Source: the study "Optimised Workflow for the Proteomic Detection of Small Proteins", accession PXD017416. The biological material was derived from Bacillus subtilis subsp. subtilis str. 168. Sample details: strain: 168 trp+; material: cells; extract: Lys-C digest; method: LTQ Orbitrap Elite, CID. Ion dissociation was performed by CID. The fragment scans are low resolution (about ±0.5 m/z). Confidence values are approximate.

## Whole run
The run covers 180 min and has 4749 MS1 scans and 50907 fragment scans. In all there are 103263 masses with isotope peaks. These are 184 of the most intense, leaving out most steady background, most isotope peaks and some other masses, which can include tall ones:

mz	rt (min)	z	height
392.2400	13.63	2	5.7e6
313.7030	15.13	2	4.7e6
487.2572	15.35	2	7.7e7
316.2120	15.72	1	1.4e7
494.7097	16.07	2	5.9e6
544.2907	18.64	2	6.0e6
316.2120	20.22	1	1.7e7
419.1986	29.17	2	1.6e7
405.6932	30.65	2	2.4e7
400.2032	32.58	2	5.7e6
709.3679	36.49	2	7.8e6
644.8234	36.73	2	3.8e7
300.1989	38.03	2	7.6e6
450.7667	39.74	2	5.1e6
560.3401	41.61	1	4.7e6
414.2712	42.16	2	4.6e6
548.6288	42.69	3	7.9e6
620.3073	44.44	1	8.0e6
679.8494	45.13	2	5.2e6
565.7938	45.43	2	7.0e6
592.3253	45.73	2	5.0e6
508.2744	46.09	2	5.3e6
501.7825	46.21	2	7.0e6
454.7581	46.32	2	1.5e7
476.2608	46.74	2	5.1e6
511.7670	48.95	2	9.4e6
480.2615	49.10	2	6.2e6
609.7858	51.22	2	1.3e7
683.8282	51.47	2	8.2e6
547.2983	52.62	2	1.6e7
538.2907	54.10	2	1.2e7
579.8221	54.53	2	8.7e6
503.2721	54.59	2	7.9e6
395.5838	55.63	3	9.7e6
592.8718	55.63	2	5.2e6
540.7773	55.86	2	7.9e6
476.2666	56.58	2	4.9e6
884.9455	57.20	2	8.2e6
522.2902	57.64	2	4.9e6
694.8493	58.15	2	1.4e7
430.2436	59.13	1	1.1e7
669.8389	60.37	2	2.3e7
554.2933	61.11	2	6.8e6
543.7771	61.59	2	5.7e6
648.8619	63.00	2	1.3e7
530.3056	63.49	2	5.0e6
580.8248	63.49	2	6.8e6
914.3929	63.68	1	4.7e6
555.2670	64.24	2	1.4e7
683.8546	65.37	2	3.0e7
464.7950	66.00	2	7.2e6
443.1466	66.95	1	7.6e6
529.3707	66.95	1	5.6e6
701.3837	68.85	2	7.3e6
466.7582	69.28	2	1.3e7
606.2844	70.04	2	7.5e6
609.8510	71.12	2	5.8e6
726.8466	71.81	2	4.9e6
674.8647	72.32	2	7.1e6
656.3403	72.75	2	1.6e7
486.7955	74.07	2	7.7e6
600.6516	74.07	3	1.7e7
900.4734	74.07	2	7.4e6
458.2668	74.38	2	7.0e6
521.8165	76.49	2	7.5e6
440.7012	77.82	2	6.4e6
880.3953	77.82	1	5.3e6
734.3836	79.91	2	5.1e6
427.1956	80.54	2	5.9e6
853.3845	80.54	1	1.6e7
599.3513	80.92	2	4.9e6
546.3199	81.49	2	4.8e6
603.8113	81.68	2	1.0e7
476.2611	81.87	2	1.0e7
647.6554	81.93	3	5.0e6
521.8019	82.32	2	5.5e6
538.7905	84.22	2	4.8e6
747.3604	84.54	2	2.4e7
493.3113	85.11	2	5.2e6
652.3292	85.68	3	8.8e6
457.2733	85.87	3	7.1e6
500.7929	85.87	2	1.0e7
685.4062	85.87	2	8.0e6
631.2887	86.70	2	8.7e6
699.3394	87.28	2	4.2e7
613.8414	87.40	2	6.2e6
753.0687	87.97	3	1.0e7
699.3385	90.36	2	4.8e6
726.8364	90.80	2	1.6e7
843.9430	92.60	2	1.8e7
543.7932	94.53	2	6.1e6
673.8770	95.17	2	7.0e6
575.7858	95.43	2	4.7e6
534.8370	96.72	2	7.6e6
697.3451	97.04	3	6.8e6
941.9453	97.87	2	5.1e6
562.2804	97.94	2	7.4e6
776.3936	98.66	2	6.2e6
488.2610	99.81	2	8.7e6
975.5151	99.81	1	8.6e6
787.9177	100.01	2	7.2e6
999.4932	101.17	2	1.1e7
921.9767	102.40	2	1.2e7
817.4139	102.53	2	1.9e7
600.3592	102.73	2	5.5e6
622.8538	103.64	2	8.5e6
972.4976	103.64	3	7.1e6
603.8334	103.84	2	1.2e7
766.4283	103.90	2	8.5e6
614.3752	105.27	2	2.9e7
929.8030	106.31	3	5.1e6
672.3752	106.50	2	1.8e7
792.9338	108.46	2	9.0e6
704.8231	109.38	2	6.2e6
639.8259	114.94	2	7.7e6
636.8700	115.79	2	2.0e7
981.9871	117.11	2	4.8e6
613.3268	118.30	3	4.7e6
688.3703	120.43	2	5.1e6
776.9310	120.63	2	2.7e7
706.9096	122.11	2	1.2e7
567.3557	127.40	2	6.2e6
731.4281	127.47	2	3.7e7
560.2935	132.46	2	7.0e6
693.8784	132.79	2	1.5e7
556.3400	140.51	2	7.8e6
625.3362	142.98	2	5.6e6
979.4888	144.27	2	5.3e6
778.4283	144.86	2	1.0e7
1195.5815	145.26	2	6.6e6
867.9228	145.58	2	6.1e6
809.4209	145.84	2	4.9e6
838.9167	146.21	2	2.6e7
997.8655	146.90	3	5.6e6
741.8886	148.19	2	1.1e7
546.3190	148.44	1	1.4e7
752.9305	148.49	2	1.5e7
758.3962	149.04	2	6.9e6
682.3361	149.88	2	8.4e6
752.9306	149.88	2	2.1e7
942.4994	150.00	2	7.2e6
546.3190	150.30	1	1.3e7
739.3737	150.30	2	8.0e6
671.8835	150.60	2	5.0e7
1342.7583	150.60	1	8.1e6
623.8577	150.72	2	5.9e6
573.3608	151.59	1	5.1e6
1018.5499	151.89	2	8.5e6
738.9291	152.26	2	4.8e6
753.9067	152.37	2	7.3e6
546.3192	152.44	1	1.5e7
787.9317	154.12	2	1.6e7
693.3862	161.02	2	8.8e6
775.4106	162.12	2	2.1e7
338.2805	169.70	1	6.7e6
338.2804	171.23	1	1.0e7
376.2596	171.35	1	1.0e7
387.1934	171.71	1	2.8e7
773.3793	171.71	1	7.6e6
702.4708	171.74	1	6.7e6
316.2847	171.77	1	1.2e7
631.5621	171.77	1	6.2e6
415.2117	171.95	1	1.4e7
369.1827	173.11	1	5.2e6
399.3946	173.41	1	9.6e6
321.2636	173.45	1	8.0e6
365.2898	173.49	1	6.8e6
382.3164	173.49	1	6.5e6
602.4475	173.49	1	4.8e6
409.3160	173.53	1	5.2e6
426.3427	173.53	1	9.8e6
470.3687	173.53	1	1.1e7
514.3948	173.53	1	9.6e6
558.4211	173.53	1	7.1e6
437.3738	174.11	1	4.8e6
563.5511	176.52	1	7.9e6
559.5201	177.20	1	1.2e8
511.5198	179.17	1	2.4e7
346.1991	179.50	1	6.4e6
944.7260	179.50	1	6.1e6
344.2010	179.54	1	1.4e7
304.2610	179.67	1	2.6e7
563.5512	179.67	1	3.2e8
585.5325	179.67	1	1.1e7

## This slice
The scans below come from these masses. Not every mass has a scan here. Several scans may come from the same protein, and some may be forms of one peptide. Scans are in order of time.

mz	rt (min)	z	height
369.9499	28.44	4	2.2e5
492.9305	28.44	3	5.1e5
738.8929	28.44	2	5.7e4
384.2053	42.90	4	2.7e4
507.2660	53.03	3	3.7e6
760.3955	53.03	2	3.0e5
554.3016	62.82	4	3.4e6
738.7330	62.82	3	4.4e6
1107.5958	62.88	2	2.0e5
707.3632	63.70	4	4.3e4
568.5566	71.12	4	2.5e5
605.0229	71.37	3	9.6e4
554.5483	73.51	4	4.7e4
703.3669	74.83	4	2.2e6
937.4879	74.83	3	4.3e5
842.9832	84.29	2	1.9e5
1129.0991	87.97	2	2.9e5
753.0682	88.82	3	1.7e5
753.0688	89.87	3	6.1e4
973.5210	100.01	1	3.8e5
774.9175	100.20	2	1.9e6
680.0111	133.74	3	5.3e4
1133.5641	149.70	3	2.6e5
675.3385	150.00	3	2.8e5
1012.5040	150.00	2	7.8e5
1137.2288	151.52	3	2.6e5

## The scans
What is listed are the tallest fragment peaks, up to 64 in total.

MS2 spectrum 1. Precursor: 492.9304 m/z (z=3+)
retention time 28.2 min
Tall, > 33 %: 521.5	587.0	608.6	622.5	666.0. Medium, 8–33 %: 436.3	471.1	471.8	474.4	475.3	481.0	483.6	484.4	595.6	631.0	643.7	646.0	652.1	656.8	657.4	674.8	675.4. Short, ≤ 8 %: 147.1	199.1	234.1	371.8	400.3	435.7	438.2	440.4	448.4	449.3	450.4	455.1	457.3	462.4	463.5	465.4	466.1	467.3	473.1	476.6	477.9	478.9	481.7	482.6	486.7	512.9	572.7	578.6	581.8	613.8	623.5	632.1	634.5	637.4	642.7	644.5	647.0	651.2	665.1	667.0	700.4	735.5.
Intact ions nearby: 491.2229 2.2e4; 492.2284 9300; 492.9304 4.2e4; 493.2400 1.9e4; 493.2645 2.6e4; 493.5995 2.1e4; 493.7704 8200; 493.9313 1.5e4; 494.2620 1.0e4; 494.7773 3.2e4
Fragment annotation:
147.1	y1
234.1	y2
436.3	y4
595.6	y11²⁺
473.1	b4
521.5	b9²⁺
587.0	b10²⁺
622.5	b11²⁺
666.0	b12²⁺
656.8	b12-H2O²⁺
Proposed peptide: MRGQIRGLEMASK, 99%

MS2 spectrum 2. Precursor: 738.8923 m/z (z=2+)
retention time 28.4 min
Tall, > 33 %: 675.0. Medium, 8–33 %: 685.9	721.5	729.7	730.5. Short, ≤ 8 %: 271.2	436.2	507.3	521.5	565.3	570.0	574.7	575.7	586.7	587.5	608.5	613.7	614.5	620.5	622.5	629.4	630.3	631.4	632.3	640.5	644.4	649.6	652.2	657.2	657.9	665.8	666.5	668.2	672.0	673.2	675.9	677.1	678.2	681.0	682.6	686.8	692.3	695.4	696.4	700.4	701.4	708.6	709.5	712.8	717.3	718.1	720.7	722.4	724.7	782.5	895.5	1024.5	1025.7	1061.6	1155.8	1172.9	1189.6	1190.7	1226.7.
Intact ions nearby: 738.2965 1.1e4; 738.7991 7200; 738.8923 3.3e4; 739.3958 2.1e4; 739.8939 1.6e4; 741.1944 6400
Fragment annotation:
717.3	y7-H2O
1024.5	b9-NH3
729.7	precursor-H2O²⁺
1025.7	b9-NH3 13C
Proposed peptide: MRGQIRGLEMASK, 99%

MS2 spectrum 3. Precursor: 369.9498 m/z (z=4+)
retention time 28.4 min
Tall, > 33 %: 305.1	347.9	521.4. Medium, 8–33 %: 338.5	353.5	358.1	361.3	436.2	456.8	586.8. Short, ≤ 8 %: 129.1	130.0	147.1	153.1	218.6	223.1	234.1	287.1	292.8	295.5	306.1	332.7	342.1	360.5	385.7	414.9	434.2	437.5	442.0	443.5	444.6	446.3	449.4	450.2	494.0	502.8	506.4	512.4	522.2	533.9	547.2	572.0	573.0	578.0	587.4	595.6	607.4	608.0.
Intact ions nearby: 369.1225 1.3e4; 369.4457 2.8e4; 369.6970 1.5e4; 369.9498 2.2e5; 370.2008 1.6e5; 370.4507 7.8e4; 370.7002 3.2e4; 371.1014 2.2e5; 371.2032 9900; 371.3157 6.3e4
Same neutral mass as scan 1, at another charge and at about the same time. Shared peaks include scan 1's b9²⁺, y2 and y4.
Fragment annotation:
234.1	y2
305.1	y3
436.2	y4
218.6	y4²⁺
446.3	y8²⁺
449.4	y12³⁺
456.8	b8²⁺
521.4	b9²⁺
347.9	b9³⁺
Proposed peptide: MRGQIRGLEMASK, 99%

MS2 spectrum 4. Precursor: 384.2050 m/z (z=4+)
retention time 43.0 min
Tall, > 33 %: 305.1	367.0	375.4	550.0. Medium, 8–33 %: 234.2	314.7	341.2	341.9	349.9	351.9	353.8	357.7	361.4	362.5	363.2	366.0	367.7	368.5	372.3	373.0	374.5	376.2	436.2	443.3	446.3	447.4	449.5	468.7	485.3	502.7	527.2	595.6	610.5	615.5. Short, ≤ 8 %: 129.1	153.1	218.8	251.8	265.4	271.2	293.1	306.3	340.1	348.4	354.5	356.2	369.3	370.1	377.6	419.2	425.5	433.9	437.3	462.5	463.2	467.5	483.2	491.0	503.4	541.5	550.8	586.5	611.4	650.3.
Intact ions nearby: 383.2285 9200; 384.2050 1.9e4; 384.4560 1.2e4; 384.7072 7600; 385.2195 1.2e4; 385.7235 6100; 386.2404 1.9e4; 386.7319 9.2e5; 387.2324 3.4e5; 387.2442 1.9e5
Compared with scan 3, this peptide measures about 57.02 Da heavier. The peaks in common include that scan's y2, y3, y4, y8²⁺ and y12³⁺. Moved by the same mass, divided by the ion's charge: that scan's b8²⁺ to 485.3, b9²⁺ to 550.0, b9³⁺ to 367.0.
Fragment annotation:
234.2	y2
305.1	y3
436.2	y4
368.5	y7²⁺
446.3	y8²⁺
502.7	y9²⁺
595.6	y11²⁺
449.5	y12³⁺
485.3	b8²⁺
550.0	b9²⁺
367.0	b9³⁺
615.5	b10²⁺
437.3	y4 13C
Proposed peptide: (cam)-MRGQIRGLEMASK, 55%; else M(cam)RGQIRGLEMASK, 5%
The doubt is over which residue is modified.

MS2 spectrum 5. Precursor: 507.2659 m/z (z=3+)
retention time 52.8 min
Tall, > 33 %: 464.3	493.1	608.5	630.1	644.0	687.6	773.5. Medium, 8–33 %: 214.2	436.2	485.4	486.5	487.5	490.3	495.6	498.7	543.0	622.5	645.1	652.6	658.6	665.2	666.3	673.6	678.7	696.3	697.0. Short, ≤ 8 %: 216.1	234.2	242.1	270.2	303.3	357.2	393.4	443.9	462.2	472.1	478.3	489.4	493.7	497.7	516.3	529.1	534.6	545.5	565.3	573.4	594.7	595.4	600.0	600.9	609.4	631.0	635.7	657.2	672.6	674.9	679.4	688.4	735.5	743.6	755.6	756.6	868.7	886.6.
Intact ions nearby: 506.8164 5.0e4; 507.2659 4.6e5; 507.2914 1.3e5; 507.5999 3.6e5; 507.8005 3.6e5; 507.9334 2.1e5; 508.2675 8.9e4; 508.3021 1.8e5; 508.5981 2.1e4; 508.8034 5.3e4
Against scan 3, the neutral mass is about 43.01 Da heavier. Shared peaks include that scan's y2 and y4. Moved by the same mass, divided by the ion's charge: that scan's b8²⁺ to 478.3, b9²⁺ to 543.0.
Fragment annotation:
234.2	y2
436.2	y4
565.3	y5
735.5	y7
595.4	y11²⁺
673.6	y12²⁺
516.3	b4
393.4	b6²⁺
478.3	b8²⁺
543.0	b9²⁺
608.5	b10²⁺
644.0	b11²⁺
687.6	b12²⁺
216.1	y2-H2O
Proposed peptide: (carb)-MRGQIRGLEMASK, 85%

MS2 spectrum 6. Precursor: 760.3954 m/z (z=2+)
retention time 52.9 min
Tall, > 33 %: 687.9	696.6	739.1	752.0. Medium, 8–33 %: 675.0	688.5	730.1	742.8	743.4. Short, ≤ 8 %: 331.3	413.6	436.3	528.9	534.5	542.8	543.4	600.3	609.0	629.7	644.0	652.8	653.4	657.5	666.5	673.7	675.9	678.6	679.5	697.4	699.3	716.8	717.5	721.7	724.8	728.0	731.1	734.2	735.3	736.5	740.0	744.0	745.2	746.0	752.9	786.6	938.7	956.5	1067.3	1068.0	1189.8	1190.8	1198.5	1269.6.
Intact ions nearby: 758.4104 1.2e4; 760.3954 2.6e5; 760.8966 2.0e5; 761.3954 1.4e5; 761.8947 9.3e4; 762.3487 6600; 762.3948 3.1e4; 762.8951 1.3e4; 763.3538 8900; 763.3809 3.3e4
Fragment annotation:
735.3	y7
1189.8	y11
644.0	b11²⁺
717.5	y7-H2O
736.5	y7 13C
1190.8	y11 13C
Proposed peptide: (carb)-MRGQIRGLEMASK, 65%

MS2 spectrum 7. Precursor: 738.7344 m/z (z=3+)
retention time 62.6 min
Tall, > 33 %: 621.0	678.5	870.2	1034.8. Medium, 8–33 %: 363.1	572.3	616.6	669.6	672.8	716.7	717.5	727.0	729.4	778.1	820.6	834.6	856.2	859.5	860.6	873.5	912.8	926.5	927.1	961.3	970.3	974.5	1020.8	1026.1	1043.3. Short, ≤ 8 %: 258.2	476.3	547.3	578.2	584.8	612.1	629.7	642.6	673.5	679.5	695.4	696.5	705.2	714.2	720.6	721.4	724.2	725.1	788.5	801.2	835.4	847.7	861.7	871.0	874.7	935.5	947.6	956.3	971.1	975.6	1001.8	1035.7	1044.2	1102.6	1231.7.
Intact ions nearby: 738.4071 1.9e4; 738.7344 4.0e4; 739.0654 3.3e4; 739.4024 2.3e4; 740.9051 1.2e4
Fragment annotation:
363.1	y3
476.3	y4
547.3	y5
788.5	y8
859.5	y9
974.5	y10
801.2	y16²⁺
935.5	y18²⁺
621.0	b12²⁺
678.5	b13²⁺
714.2	b14²⁺
778.1	b16²⁺
834.6	b17²⁺
870.2	b18²⁺
970.3	b20²⁺
1034.8	b21²⁺
258.2	y2-H2O
669.6	b13-H2O²⁺
961.3	b20-H2O²⁺
926.5	b19²⁺ or y18-H2O²⁺
860.6	y9 13C
975.6	y10 13C
Proposed peptide: LSSGLRINRAGDDAAGLAISEK, 99%

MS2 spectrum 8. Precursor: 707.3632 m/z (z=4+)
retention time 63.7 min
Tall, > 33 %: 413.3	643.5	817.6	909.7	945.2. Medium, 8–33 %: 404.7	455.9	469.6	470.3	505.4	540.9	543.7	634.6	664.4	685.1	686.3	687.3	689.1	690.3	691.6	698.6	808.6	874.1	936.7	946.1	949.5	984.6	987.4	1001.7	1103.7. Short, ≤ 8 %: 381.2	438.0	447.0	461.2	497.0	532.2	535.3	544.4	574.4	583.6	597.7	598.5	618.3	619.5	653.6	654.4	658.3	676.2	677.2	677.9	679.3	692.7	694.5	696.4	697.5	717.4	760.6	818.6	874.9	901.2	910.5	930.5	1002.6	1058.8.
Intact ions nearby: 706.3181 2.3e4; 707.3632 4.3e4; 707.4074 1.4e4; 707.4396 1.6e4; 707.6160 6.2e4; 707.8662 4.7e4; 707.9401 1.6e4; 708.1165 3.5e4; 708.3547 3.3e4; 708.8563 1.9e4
Fragment annotation:
653.6	y12²⁺
760.6	y14²⁺
817.6	y15²⁺
874.1	y16²⁺
909.7	y17²⁺
945.2	y18²⁺
1001.7	y19²⁺
1058.8	y20²⁺
574.4	b4
413.3	b6²⁺
469.6	b7²⁺
505.4	b8²⁺
540.9	b9²⁺
Proposed peptide: (carb)-M(ox)RINHNIAALNTLNRLSSNNSASQK, 75%

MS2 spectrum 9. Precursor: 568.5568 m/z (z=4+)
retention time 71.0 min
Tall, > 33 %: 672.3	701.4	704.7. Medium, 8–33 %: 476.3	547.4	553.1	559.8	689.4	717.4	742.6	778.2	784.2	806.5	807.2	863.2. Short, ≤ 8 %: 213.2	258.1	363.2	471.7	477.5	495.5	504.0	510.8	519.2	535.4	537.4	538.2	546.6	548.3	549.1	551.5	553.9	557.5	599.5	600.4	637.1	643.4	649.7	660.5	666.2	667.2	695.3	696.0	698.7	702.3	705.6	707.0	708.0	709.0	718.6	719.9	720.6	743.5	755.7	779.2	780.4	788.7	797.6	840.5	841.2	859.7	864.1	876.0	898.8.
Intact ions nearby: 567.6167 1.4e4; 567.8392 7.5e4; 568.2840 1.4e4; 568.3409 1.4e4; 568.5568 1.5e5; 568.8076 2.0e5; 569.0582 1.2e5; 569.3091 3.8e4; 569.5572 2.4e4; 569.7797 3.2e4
Against scan 7, the neutral mass is about 57.02 Da heavier. Shared peaks include scan 7's y3, y4 and y5. Shifted by that mass, divided by the ion's charge: that scan's b13²⁺ to 707.0, b14²⁺ to 742.6, b16²⁺ to 806.5, b17²⁺ to 863.2.
Fragment annotation:
363.2	y3
476.3	y4
547.4	y5
660.5	y6
717.4	y7
672.3	y20³⁺
701.4	y21³⁺
707.0	b13²⁺
742.6	b14²⁺
778.2	b15²⁺
806.5	b16²⁺
863.2	b17²⁺
477.5	y4 13C
548.3	y5 13C
718.6	y7 13C
Proposed peptide: (cam)-LSSGLRINRAGDDAAGLAISEK, 60%

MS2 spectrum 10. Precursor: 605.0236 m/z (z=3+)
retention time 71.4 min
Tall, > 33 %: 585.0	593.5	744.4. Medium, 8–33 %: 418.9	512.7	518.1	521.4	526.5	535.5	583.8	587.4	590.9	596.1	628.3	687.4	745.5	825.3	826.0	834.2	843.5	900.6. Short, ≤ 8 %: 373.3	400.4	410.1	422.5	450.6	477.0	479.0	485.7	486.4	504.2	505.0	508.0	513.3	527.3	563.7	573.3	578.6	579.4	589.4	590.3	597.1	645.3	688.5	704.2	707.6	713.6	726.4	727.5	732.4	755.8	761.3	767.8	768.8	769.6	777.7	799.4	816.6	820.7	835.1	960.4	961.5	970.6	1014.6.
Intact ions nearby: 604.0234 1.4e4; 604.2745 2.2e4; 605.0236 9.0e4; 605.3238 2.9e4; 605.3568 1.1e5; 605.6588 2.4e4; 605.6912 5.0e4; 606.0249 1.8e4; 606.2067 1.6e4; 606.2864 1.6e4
Fragment annotation:
373.3	y3
486.4	y4
573.3	y5
687.4	y6
744.4	y7
843.5	y8
900.6	y9
1014.6	y10
593.5	y11²⁺
628.3	b6
799.4	b7
970.6	b9
485.7	b9²⁺
535.5	b10²⁺
726.4	y7-H2O
526.5	b10-H2O²⁺
834.2	b16²⁺ or y16-H2O²⁺
688.5	y6 13C
745.5	y7 13C
Proposed peptide: KLSEGIK(carb)NGVGNSILIK, 85%

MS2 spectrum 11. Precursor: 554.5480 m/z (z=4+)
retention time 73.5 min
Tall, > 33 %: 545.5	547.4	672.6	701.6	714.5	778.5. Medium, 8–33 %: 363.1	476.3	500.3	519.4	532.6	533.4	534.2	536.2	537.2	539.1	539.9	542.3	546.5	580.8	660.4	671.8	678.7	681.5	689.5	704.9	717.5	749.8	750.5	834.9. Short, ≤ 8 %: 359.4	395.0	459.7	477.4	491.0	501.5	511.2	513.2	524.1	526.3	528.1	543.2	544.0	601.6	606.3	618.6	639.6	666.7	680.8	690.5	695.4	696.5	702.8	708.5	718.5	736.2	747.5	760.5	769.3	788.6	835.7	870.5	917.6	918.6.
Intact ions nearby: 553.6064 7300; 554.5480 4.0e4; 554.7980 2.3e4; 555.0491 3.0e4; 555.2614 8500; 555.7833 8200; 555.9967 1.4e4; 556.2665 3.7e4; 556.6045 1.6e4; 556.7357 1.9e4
Relative to scan 7, this peptide measures about 0.98 Da heavier. Recurring here: that scan's b14²⁺, b16²⁺, b17²⁺, y3, y4, y5 and y8.
Fragment annotation:
363.1	y3
476.3	y4
547.4	y5
660.4	y6
717.5	y7
788.6	y8
545.5	y11²⁺
672.6	y20³⁺
701.6	y21³⁺
714.5	b14²⁺
778.5	b16²⁺
519.4	b16³⁺
834.9	b17²⁺
477.4	y4 13C
718.5	y7 13C
Proposed peptide: LSSGLRIN(deam)RAGDDAAGLAISEK, 75%

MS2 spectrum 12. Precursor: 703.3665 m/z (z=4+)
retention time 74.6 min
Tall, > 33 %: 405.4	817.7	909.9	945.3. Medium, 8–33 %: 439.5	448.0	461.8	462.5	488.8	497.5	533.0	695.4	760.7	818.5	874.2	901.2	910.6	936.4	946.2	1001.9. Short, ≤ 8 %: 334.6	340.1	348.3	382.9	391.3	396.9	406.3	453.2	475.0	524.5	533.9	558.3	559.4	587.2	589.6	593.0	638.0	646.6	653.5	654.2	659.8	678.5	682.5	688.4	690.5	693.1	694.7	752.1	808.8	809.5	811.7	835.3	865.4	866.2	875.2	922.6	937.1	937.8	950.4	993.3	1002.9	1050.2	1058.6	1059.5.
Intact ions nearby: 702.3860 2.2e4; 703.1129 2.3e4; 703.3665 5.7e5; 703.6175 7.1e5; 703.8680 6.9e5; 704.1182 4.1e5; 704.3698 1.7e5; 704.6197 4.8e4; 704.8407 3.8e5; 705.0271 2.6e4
Fragment annotation:
835.3	y8
760.7	y14²⁺
817.7	y15²⁺
874.2	y16²⁺
909.9	y17²⁺
1001.9	y19²⁺
1058.6	y20²⁺
558.3	b4
695.4	b5
405.4	b6²⁺
497.5	b8²⁺
533.0	b9²⁺
461.8	b7²⁺ or y9²⁺
945.3	y18²⁺ or b16²⁺
Proposed peptide: (carb)-MRINHNIAALNTLNRLSSNNSASQK, 85%

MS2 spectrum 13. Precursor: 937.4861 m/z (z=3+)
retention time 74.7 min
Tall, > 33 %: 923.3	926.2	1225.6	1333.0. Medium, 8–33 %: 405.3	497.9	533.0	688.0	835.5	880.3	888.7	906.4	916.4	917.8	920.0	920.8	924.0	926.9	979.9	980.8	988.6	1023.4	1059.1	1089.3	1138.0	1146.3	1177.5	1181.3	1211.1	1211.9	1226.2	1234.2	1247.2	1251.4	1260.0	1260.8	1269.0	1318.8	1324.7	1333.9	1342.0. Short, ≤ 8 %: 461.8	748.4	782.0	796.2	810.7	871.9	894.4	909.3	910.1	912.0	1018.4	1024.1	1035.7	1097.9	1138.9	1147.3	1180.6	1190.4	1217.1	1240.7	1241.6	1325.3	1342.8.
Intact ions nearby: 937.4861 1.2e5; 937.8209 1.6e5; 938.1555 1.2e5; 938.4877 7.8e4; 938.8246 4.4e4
The same neutral mass as scan 12, at another charge and at about the same time. Recurring here: scan 12's b6²⁺, b9²⁺ and y8.
Fragment annotation:
748.4	y7
835.5	y8
1240.7	y23²⁺
1318.8	y24²⁺
405.3	b6²⁺
533.0	b9²⁺
1177.5	b10
810.7	b14²⁺
888.7	b15²⁺
988.6	b17²⁺
1089.3	b19²⁺
1146.3	b20²⁺
1225.6	b22²⁺
1269.0	b23²⁺
1333.0	b24²⁺
1018.4	y10-NH3
688.0	b12-H2O²⁺
1180.6	b21-H2O²⁺
Proposed peptide: (carb)-MRINHNIAALNTLNRLSSNNSASQK, 70%

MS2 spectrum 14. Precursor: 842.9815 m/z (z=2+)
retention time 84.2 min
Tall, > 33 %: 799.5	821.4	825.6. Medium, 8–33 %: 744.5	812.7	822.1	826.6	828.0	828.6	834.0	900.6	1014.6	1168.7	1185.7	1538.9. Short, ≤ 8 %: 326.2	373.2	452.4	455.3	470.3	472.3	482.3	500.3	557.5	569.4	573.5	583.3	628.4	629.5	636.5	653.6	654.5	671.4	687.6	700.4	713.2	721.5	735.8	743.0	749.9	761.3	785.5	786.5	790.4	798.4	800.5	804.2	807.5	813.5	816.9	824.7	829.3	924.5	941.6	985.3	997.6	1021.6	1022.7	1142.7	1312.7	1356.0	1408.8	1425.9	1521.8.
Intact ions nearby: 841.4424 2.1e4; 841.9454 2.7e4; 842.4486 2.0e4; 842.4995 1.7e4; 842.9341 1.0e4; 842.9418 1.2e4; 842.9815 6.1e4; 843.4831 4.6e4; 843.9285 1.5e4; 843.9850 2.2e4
Relative to scan 10, the neutral mass is about 128.10 Da lighter. The peaks in common include scan 10's y3, y5, y6, y7, y9 and y10. Shifted by that mass: that scan's b6 to 500.3 (b5 here), b7 to 671.4 (b6 here).
Fragment annotation:
373.2	y3
573.5	y5
687.6	y6
744.5	y7
900.6	y9
1014.6	y10
1185.7	y11
743.0	y14²⁺
500.3	b5
671.4	b6
785.5	b7
941.6	b9
1312.7	b13
1425.9	b14
1538.9	b15
997.6	y10-NH3
1168.7	y11-NH3
482.3	b5-H2O
654.5	b6-NH3
924.5	b9-NH3
1408.8	b14-NH3
1521.8	b15-NH3
472.3	a5
825.6	y8-H2O or b8-NH3
834.0	precursor-H2O²⁺
Proposed peptide: LSEGIK(carb)NGVGNSILIK, 90%

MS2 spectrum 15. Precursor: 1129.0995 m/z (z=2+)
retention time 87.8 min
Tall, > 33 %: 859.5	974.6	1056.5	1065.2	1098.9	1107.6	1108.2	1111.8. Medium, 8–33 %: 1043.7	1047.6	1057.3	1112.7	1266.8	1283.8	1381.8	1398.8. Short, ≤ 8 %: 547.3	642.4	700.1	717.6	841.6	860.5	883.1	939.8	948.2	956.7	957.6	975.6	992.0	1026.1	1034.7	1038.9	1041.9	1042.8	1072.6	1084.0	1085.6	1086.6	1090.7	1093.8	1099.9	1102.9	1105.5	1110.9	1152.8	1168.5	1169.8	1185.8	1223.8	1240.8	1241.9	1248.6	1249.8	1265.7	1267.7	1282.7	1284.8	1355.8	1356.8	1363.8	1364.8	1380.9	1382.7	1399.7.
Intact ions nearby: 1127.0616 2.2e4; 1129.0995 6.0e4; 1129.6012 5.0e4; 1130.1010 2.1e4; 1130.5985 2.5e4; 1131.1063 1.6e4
Fragment annotation:
547.3	y5
717.6	y7
859.5	y9
974.6	y10
1111.8	b10
1283.8	b12
1398.8	b13
841.6	y9-H2O
956.7	y10-H2O
1072.6	y11-NH3
1355.8	y14-H2O
1093.8	b10-H2O
1265.7	b12-H2O
1266.8	b12-NH3
1380.9	b13-H2O
1381.8	b13-NH3
860.5	y9 13C
975.6	y10 13C
1112.7	b10 13C
1267.7	b12-NH3 13C
1284.8	b12 13C
1382.7	b13-NH3 13C
1399.7	b13 13C
Proposed peptide: (carb)-LSSGLRINRAGDDAAGLAISEK, 25%

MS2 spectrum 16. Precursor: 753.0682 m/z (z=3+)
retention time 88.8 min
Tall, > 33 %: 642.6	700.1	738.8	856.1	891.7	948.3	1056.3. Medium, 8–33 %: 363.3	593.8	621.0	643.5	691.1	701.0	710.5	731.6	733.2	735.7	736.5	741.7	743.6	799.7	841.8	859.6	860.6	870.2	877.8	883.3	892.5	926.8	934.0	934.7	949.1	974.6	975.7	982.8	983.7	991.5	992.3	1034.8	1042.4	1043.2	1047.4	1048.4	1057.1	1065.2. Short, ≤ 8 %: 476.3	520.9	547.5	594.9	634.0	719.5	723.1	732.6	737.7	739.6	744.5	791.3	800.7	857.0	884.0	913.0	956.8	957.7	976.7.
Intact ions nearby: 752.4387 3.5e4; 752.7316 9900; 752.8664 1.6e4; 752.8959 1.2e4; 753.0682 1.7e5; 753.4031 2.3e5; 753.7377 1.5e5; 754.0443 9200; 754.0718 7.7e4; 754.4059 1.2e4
Relative to scan 7, this peptide measures about 43.00 Da heavier. Recurring here: scan 7's y3, y4, y5, y9 and y10. Moved by the same mass, divided by the ion's charge: that scan's b12²⁺ to 642.6, b13²⁺ to 700.1, b16²⁺ to 799.7, b17²⁺ to 856.1, b18²⁺ to 891.7.
Fragment annotation:
363.3	y3
476.3	y4
547.5	y5
859.6	y9
974.6	y10
520.9	b9²⁺
642.6	b12²⁺
700.1	b13²⁺
799.7	b16²⁺
856.1	b17²⁺
891.7	b18²⁺
948.3	b19²⁺
991.5	b20²⁺
1056.3	b21²⁺
691.1	b13-H2O²⁺
982.8	b20-H2O²⁺
735.7	b14²⁺ or y15-H2O²⁺
860.6	y9 13C
975.7	y10 13C
Proposed peptide: (carb)-LSSGLRINRAGDDAAGLAISEK, 75%

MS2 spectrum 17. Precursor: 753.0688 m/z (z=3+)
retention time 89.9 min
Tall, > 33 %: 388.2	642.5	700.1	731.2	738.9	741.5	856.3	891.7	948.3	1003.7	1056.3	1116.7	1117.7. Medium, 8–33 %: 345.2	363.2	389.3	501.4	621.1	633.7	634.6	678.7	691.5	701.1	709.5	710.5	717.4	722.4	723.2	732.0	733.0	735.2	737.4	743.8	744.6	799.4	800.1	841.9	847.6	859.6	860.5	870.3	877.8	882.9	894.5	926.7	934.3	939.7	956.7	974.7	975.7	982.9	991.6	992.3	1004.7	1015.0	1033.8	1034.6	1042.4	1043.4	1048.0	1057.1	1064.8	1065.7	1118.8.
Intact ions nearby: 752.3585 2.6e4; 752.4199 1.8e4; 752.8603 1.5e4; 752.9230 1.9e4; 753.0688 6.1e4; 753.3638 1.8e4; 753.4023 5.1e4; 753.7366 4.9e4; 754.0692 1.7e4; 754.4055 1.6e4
Relative to scan 7, this peptide measures about 43.00 Da heavier. Recurring here: that scan's y3, y9 and y10. Moved by the same mass, divided by the ion's charge: that scan's b12²⁺ to 642.5, b13²⁺ to 700.1, b16²⁺ to 799.4, b17²⁺ to 856.3, b18²⁺ to 891.7.
Fragment annotation:
363.2	y3
717.4	y7
859.6	y9
974.7	y10
388.2	b4
501.4	b5
642.5	b12²⁺
700.1	b13²⁺
799.4	b16²⁺
856.3	b17²⁺
891.7	b18²⁺
948.3	b19²⁺
991.6	b20²⁺
1056.3	b21²⁺
345.2	y3-H2O
389.3	b4 13C
860.5	y9 13C
975.7	y10 13C
Proposed peptide: (carb)-LSSGLRINRAGDDAAGLAISEK, 80%

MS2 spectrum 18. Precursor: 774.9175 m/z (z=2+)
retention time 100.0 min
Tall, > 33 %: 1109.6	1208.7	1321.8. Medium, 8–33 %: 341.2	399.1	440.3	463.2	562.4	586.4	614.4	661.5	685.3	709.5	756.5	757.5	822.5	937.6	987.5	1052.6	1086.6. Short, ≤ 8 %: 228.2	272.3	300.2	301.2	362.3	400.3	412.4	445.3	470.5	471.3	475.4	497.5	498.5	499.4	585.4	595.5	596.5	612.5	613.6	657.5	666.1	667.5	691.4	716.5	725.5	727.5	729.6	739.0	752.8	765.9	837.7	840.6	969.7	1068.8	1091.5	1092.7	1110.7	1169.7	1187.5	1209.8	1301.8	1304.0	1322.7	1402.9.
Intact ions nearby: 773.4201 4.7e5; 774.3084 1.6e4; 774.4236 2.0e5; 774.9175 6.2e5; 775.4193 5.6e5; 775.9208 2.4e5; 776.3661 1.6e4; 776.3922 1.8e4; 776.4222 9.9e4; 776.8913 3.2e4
Fragment annotation:
362.3	y3
463.2	y4
562.4	y5
709.5	y6
822.5	y7
937.6	y8
1052.6	y9
1109.6	y10
1208.7	y11
1321.8	y12
661.5	y12²⁺
725.5	y13²⁺
228.2	b2
341.2	b3
440.3	b4
497.5	b5
612.5	b6
727.5	b7
840.6	b8
987.5	b9
1086.6	b10
1187.5	b11
1301.8	b12
1402.9	b13
445.3	y4-H2O
691.4	y6-H2O
1091.5	y10-H2O
595.5	b6-NH3
969.7	b9-H2O
1169.7	b11-H2O
412.4	a4
1110.7	y10 13C
1209.8	y11 13C
1322.7	y12 13C
Proposed peptide: VQLVGDDLFVTNTK, 99%

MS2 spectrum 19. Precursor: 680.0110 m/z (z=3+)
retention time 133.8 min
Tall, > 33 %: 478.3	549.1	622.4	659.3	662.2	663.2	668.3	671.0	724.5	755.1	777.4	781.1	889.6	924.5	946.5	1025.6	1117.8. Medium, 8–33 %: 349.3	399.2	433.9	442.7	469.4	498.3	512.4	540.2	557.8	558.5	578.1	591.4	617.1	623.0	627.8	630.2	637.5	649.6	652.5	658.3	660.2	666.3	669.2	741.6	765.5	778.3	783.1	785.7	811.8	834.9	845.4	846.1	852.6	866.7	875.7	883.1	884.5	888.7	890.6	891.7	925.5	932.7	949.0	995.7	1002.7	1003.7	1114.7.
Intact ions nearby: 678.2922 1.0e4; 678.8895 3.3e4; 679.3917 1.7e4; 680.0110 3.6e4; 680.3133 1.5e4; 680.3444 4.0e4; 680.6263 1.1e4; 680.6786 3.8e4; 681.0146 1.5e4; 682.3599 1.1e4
Fragment annotation:
349.3	y3
478.3	y4
591.4	y5
662.2	y6
777.4	y7
924.5	y8
1025.6	y9
578.1	y10²⁺
399.2	b3
512.4	b4
1114.7	b10
557.8	b10²⁺
724.5	b13²⁺
781.1	b14²⁺
845.4	b15²⁺
946.5	b17²⁺
652.5	b6-H2O
765.5	b7-H2O
549.1	b10-H2O²⁺
622.4	b11-H2O²⁺
884.5	b8 or y16²⁺
778.3	y7 13C
925.5	y8 13C
Proposed peptide: (cam)-VNQIGTLTETFDAIEMAK, 60%

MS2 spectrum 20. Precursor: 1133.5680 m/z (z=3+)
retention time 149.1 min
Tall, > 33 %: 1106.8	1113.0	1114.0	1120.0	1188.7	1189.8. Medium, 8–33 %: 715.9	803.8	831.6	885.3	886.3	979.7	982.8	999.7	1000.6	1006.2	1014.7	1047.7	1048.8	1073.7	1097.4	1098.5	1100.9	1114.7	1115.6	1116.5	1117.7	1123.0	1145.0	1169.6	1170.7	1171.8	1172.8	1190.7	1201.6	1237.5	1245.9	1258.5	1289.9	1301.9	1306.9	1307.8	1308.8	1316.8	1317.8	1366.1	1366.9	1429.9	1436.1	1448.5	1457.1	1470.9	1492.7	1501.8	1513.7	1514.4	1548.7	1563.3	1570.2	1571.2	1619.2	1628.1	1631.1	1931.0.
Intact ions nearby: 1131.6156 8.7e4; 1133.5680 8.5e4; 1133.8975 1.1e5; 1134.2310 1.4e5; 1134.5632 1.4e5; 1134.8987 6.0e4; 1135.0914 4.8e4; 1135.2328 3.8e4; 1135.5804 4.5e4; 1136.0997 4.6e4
Fragment annotation: nothing assigned
Proposed peptide: none found

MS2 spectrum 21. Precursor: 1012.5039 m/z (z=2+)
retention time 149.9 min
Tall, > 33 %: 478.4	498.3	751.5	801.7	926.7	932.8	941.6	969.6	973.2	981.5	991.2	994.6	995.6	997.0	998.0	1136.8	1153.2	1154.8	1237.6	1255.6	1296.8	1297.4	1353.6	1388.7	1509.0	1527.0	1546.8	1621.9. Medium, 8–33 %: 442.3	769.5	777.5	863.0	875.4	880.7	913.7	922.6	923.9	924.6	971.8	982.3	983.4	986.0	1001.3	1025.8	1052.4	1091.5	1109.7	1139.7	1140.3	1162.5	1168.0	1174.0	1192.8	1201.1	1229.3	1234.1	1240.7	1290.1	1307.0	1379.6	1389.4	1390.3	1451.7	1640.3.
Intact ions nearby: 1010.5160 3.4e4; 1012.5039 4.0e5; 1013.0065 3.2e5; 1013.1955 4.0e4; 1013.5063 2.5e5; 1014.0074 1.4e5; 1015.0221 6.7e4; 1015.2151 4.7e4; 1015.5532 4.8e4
Fragment annotation:
478.4	y4
777.5	y7
924.6	y8
1025.8	y9
1154.8	y10
1255.6	y11
1527.0	y14
941.6	y17²⁺
498.3	b4
769.5	b7
1546.8	b14
1451.7	y13-H2O
751.5	b7-H2O
Proposed peptide: (carb)-VNQIGTLTETFDAIEMAK, 35%

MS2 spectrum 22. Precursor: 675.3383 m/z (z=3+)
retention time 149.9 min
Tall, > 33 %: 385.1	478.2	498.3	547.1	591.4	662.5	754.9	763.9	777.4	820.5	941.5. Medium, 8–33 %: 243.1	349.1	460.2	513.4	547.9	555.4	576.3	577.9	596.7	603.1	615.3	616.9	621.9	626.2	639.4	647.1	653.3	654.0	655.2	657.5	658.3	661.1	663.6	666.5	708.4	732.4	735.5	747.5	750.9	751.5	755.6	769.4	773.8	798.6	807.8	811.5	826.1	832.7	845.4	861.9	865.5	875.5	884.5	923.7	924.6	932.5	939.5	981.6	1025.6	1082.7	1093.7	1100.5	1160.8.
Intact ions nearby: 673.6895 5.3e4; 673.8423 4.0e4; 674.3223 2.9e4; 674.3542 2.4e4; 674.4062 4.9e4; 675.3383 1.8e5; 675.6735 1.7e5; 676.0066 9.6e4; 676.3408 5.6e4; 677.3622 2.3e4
Fragment annotation:
349.1	y3
478.2	y4
591.4	y5
662.5	y6
777.4	y7
924.6	y8
1025.6	y9
513.4	y9²⁺
577.9	y10²⁺
735.5	y13²⁺
763.9	y14²⁺
820.5	y15²⁺
884.5	y16²⁺
941.5	y17²⁺
385.1	b3
498.3	b4
555.4	b5
769.4	b7
1100.5	b10
773.8	b14²⁺
939.5	b17²⁺
460.2	y4-H2O
639.4	b6-NH3
751.5	b7-H2O
981.6	b9-H2O
Proposed peptide: (carb)-VNQIGTLTETFDAIEMAK, 90%

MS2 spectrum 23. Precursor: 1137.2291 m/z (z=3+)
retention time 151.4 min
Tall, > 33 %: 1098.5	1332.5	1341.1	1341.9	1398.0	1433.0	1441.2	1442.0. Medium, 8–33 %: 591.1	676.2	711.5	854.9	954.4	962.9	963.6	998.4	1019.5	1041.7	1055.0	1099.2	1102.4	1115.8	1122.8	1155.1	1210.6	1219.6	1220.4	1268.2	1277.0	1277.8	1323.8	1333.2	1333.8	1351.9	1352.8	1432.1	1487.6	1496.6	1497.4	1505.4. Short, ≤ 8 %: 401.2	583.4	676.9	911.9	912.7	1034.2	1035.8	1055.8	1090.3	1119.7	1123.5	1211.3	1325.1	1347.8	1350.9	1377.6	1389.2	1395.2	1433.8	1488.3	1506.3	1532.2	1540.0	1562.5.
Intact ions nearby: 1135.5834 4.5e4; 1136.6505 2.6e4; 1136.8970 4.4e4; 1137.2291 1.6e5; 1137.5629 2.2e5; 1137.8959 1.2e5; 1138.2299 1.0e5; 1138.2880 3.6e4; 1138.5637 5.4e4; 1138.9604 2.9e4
Fragment annotation:
1351.9	y12
854.9	y15²⁺
912.7	y16²⁺
962.9	y17²⁺
1019.5	y18²⁺
1055.0	y19²⁺
1098.5	y20²⁺
1155.1	y21²⁺
1219.6	y22²⁺
1277.0	y23²⁺
1341.1	y24²⁺
1398.0	y25²⁺
1441.2	y26²⁺
1505.4	y27²⁺
1041.7	y28³⁺
401.2	b4
1540.0	b28²⁺
1333.8	y12-H2O
1210.6	y22-H2O²⁺
1268.2	y23-H2O²⁺
711.5	b7-H2O
Proposed peptide: ATDLQSIQDEISALTDEIDGISNRTEFN(deam)GKK, 80%; else ATDLQSIQDEISALTDEIDGISN(deam)RTEFNGKK, 10%
The doubt is over which residue is modified.

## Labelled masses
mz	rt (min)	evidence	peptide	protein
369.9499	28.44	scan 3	MRGQIRGLEMASK	hag
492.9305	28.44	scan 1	MRGQIRGLEMASK	hag
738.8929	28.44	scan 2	MRGQIRGLEMASK	hag
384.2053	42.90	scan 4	(cam)-MRGQIRGLEMASK (uncertain)	hag, if the peptide is right
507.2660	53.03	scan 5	(carb)-MRGQIRGLEMASK	hag
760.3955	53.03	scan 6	(carb)-MRGQIRGLEMASK (uncertain)	hag, if the peptide is right
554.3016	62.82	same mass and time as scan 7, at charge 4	LSSGLRINRAGDDAAGLAISEK	hag
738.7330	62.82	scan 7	LSSGLRINRAGDDAAGLAISEK	hag
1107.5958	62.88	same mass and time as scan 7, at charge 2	LSSGLRINRAGDDAAGLAISEK	hag
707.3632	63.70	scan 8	(carb)-M(ox)RINHNIAALNTLNRLSSNNSASQK (uncertain)	hag, if the peptide is right
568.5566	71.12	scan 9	(cam)-LSSGLRINRAGDDAAGLAISEK (uncertain)	hag, if the peptide is right
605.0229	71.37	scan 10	KLSEGIK(carb)NGVGNSILIK	eno
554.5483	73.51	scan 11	LSSGLRIN(deam)RAGDDAAGLAISEK (uncertain)	hag, if the peptide is right
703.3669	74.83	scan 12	(carb)-MRINHNIAALNTLNRLSSNNSASQK	hag
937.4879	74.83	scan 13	(carb)-MRINHNIAALNTLNRLSSNNSASQK (uncertain)	hag, if the peptide is right
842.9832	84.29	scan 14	LSEGIK(carb)NGVGNSILIK	eno
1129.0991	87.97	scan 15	(carb)-LSSGLRINRAGDDAAGLAISEK (only a guess)	hag, if the peptide is right
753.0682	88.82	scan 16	(carb)-LSSGLRINRAGDDAAGLAISEK (uncertain)	hag, if the peptide is right
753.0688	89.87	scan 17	(carb)-LSSGLRINRAGDDAAGLAISEK (uncertain)	hag, if the peptide is right
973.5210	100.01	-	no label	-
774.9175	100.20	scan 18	VQLVGDDLFVTNTK	eno
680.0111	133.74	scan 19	(cam)-VNQIGTLTETFDAIEMAK (uncertain)	eno, if the peptide is right
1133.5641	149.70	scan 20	no label	-
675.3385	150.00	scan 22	(carb)-VNQIGTLTETFDAIEMAK	eno
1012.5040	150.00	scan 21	(carb)-VNQIGTLTETFDAIEMAK (only a guess)	eno, if the peptide is right
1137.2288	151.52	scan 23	ATDLQSIQDEISALTDEIDGISNRTEFN(deam)GKK (site uncertain)	hag

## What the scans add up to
- Scans 1, 2, 3, 5, 7, 12 and 23: 4 peptides of Flagellin (hag, P02968). These scans cover residues 1-25, 30-64 and 106-136 of its 304 residues. Scans 4, 6, 8, 9, 11, 13, 15, 16 and 17 may belong here too.
- Scans 10, 14, 18 and 22: 4 peptides of Enolase (eno, P37869). These scans cover residues 309-357 of its 430 residues. Scans 19 and 21 may belong here too.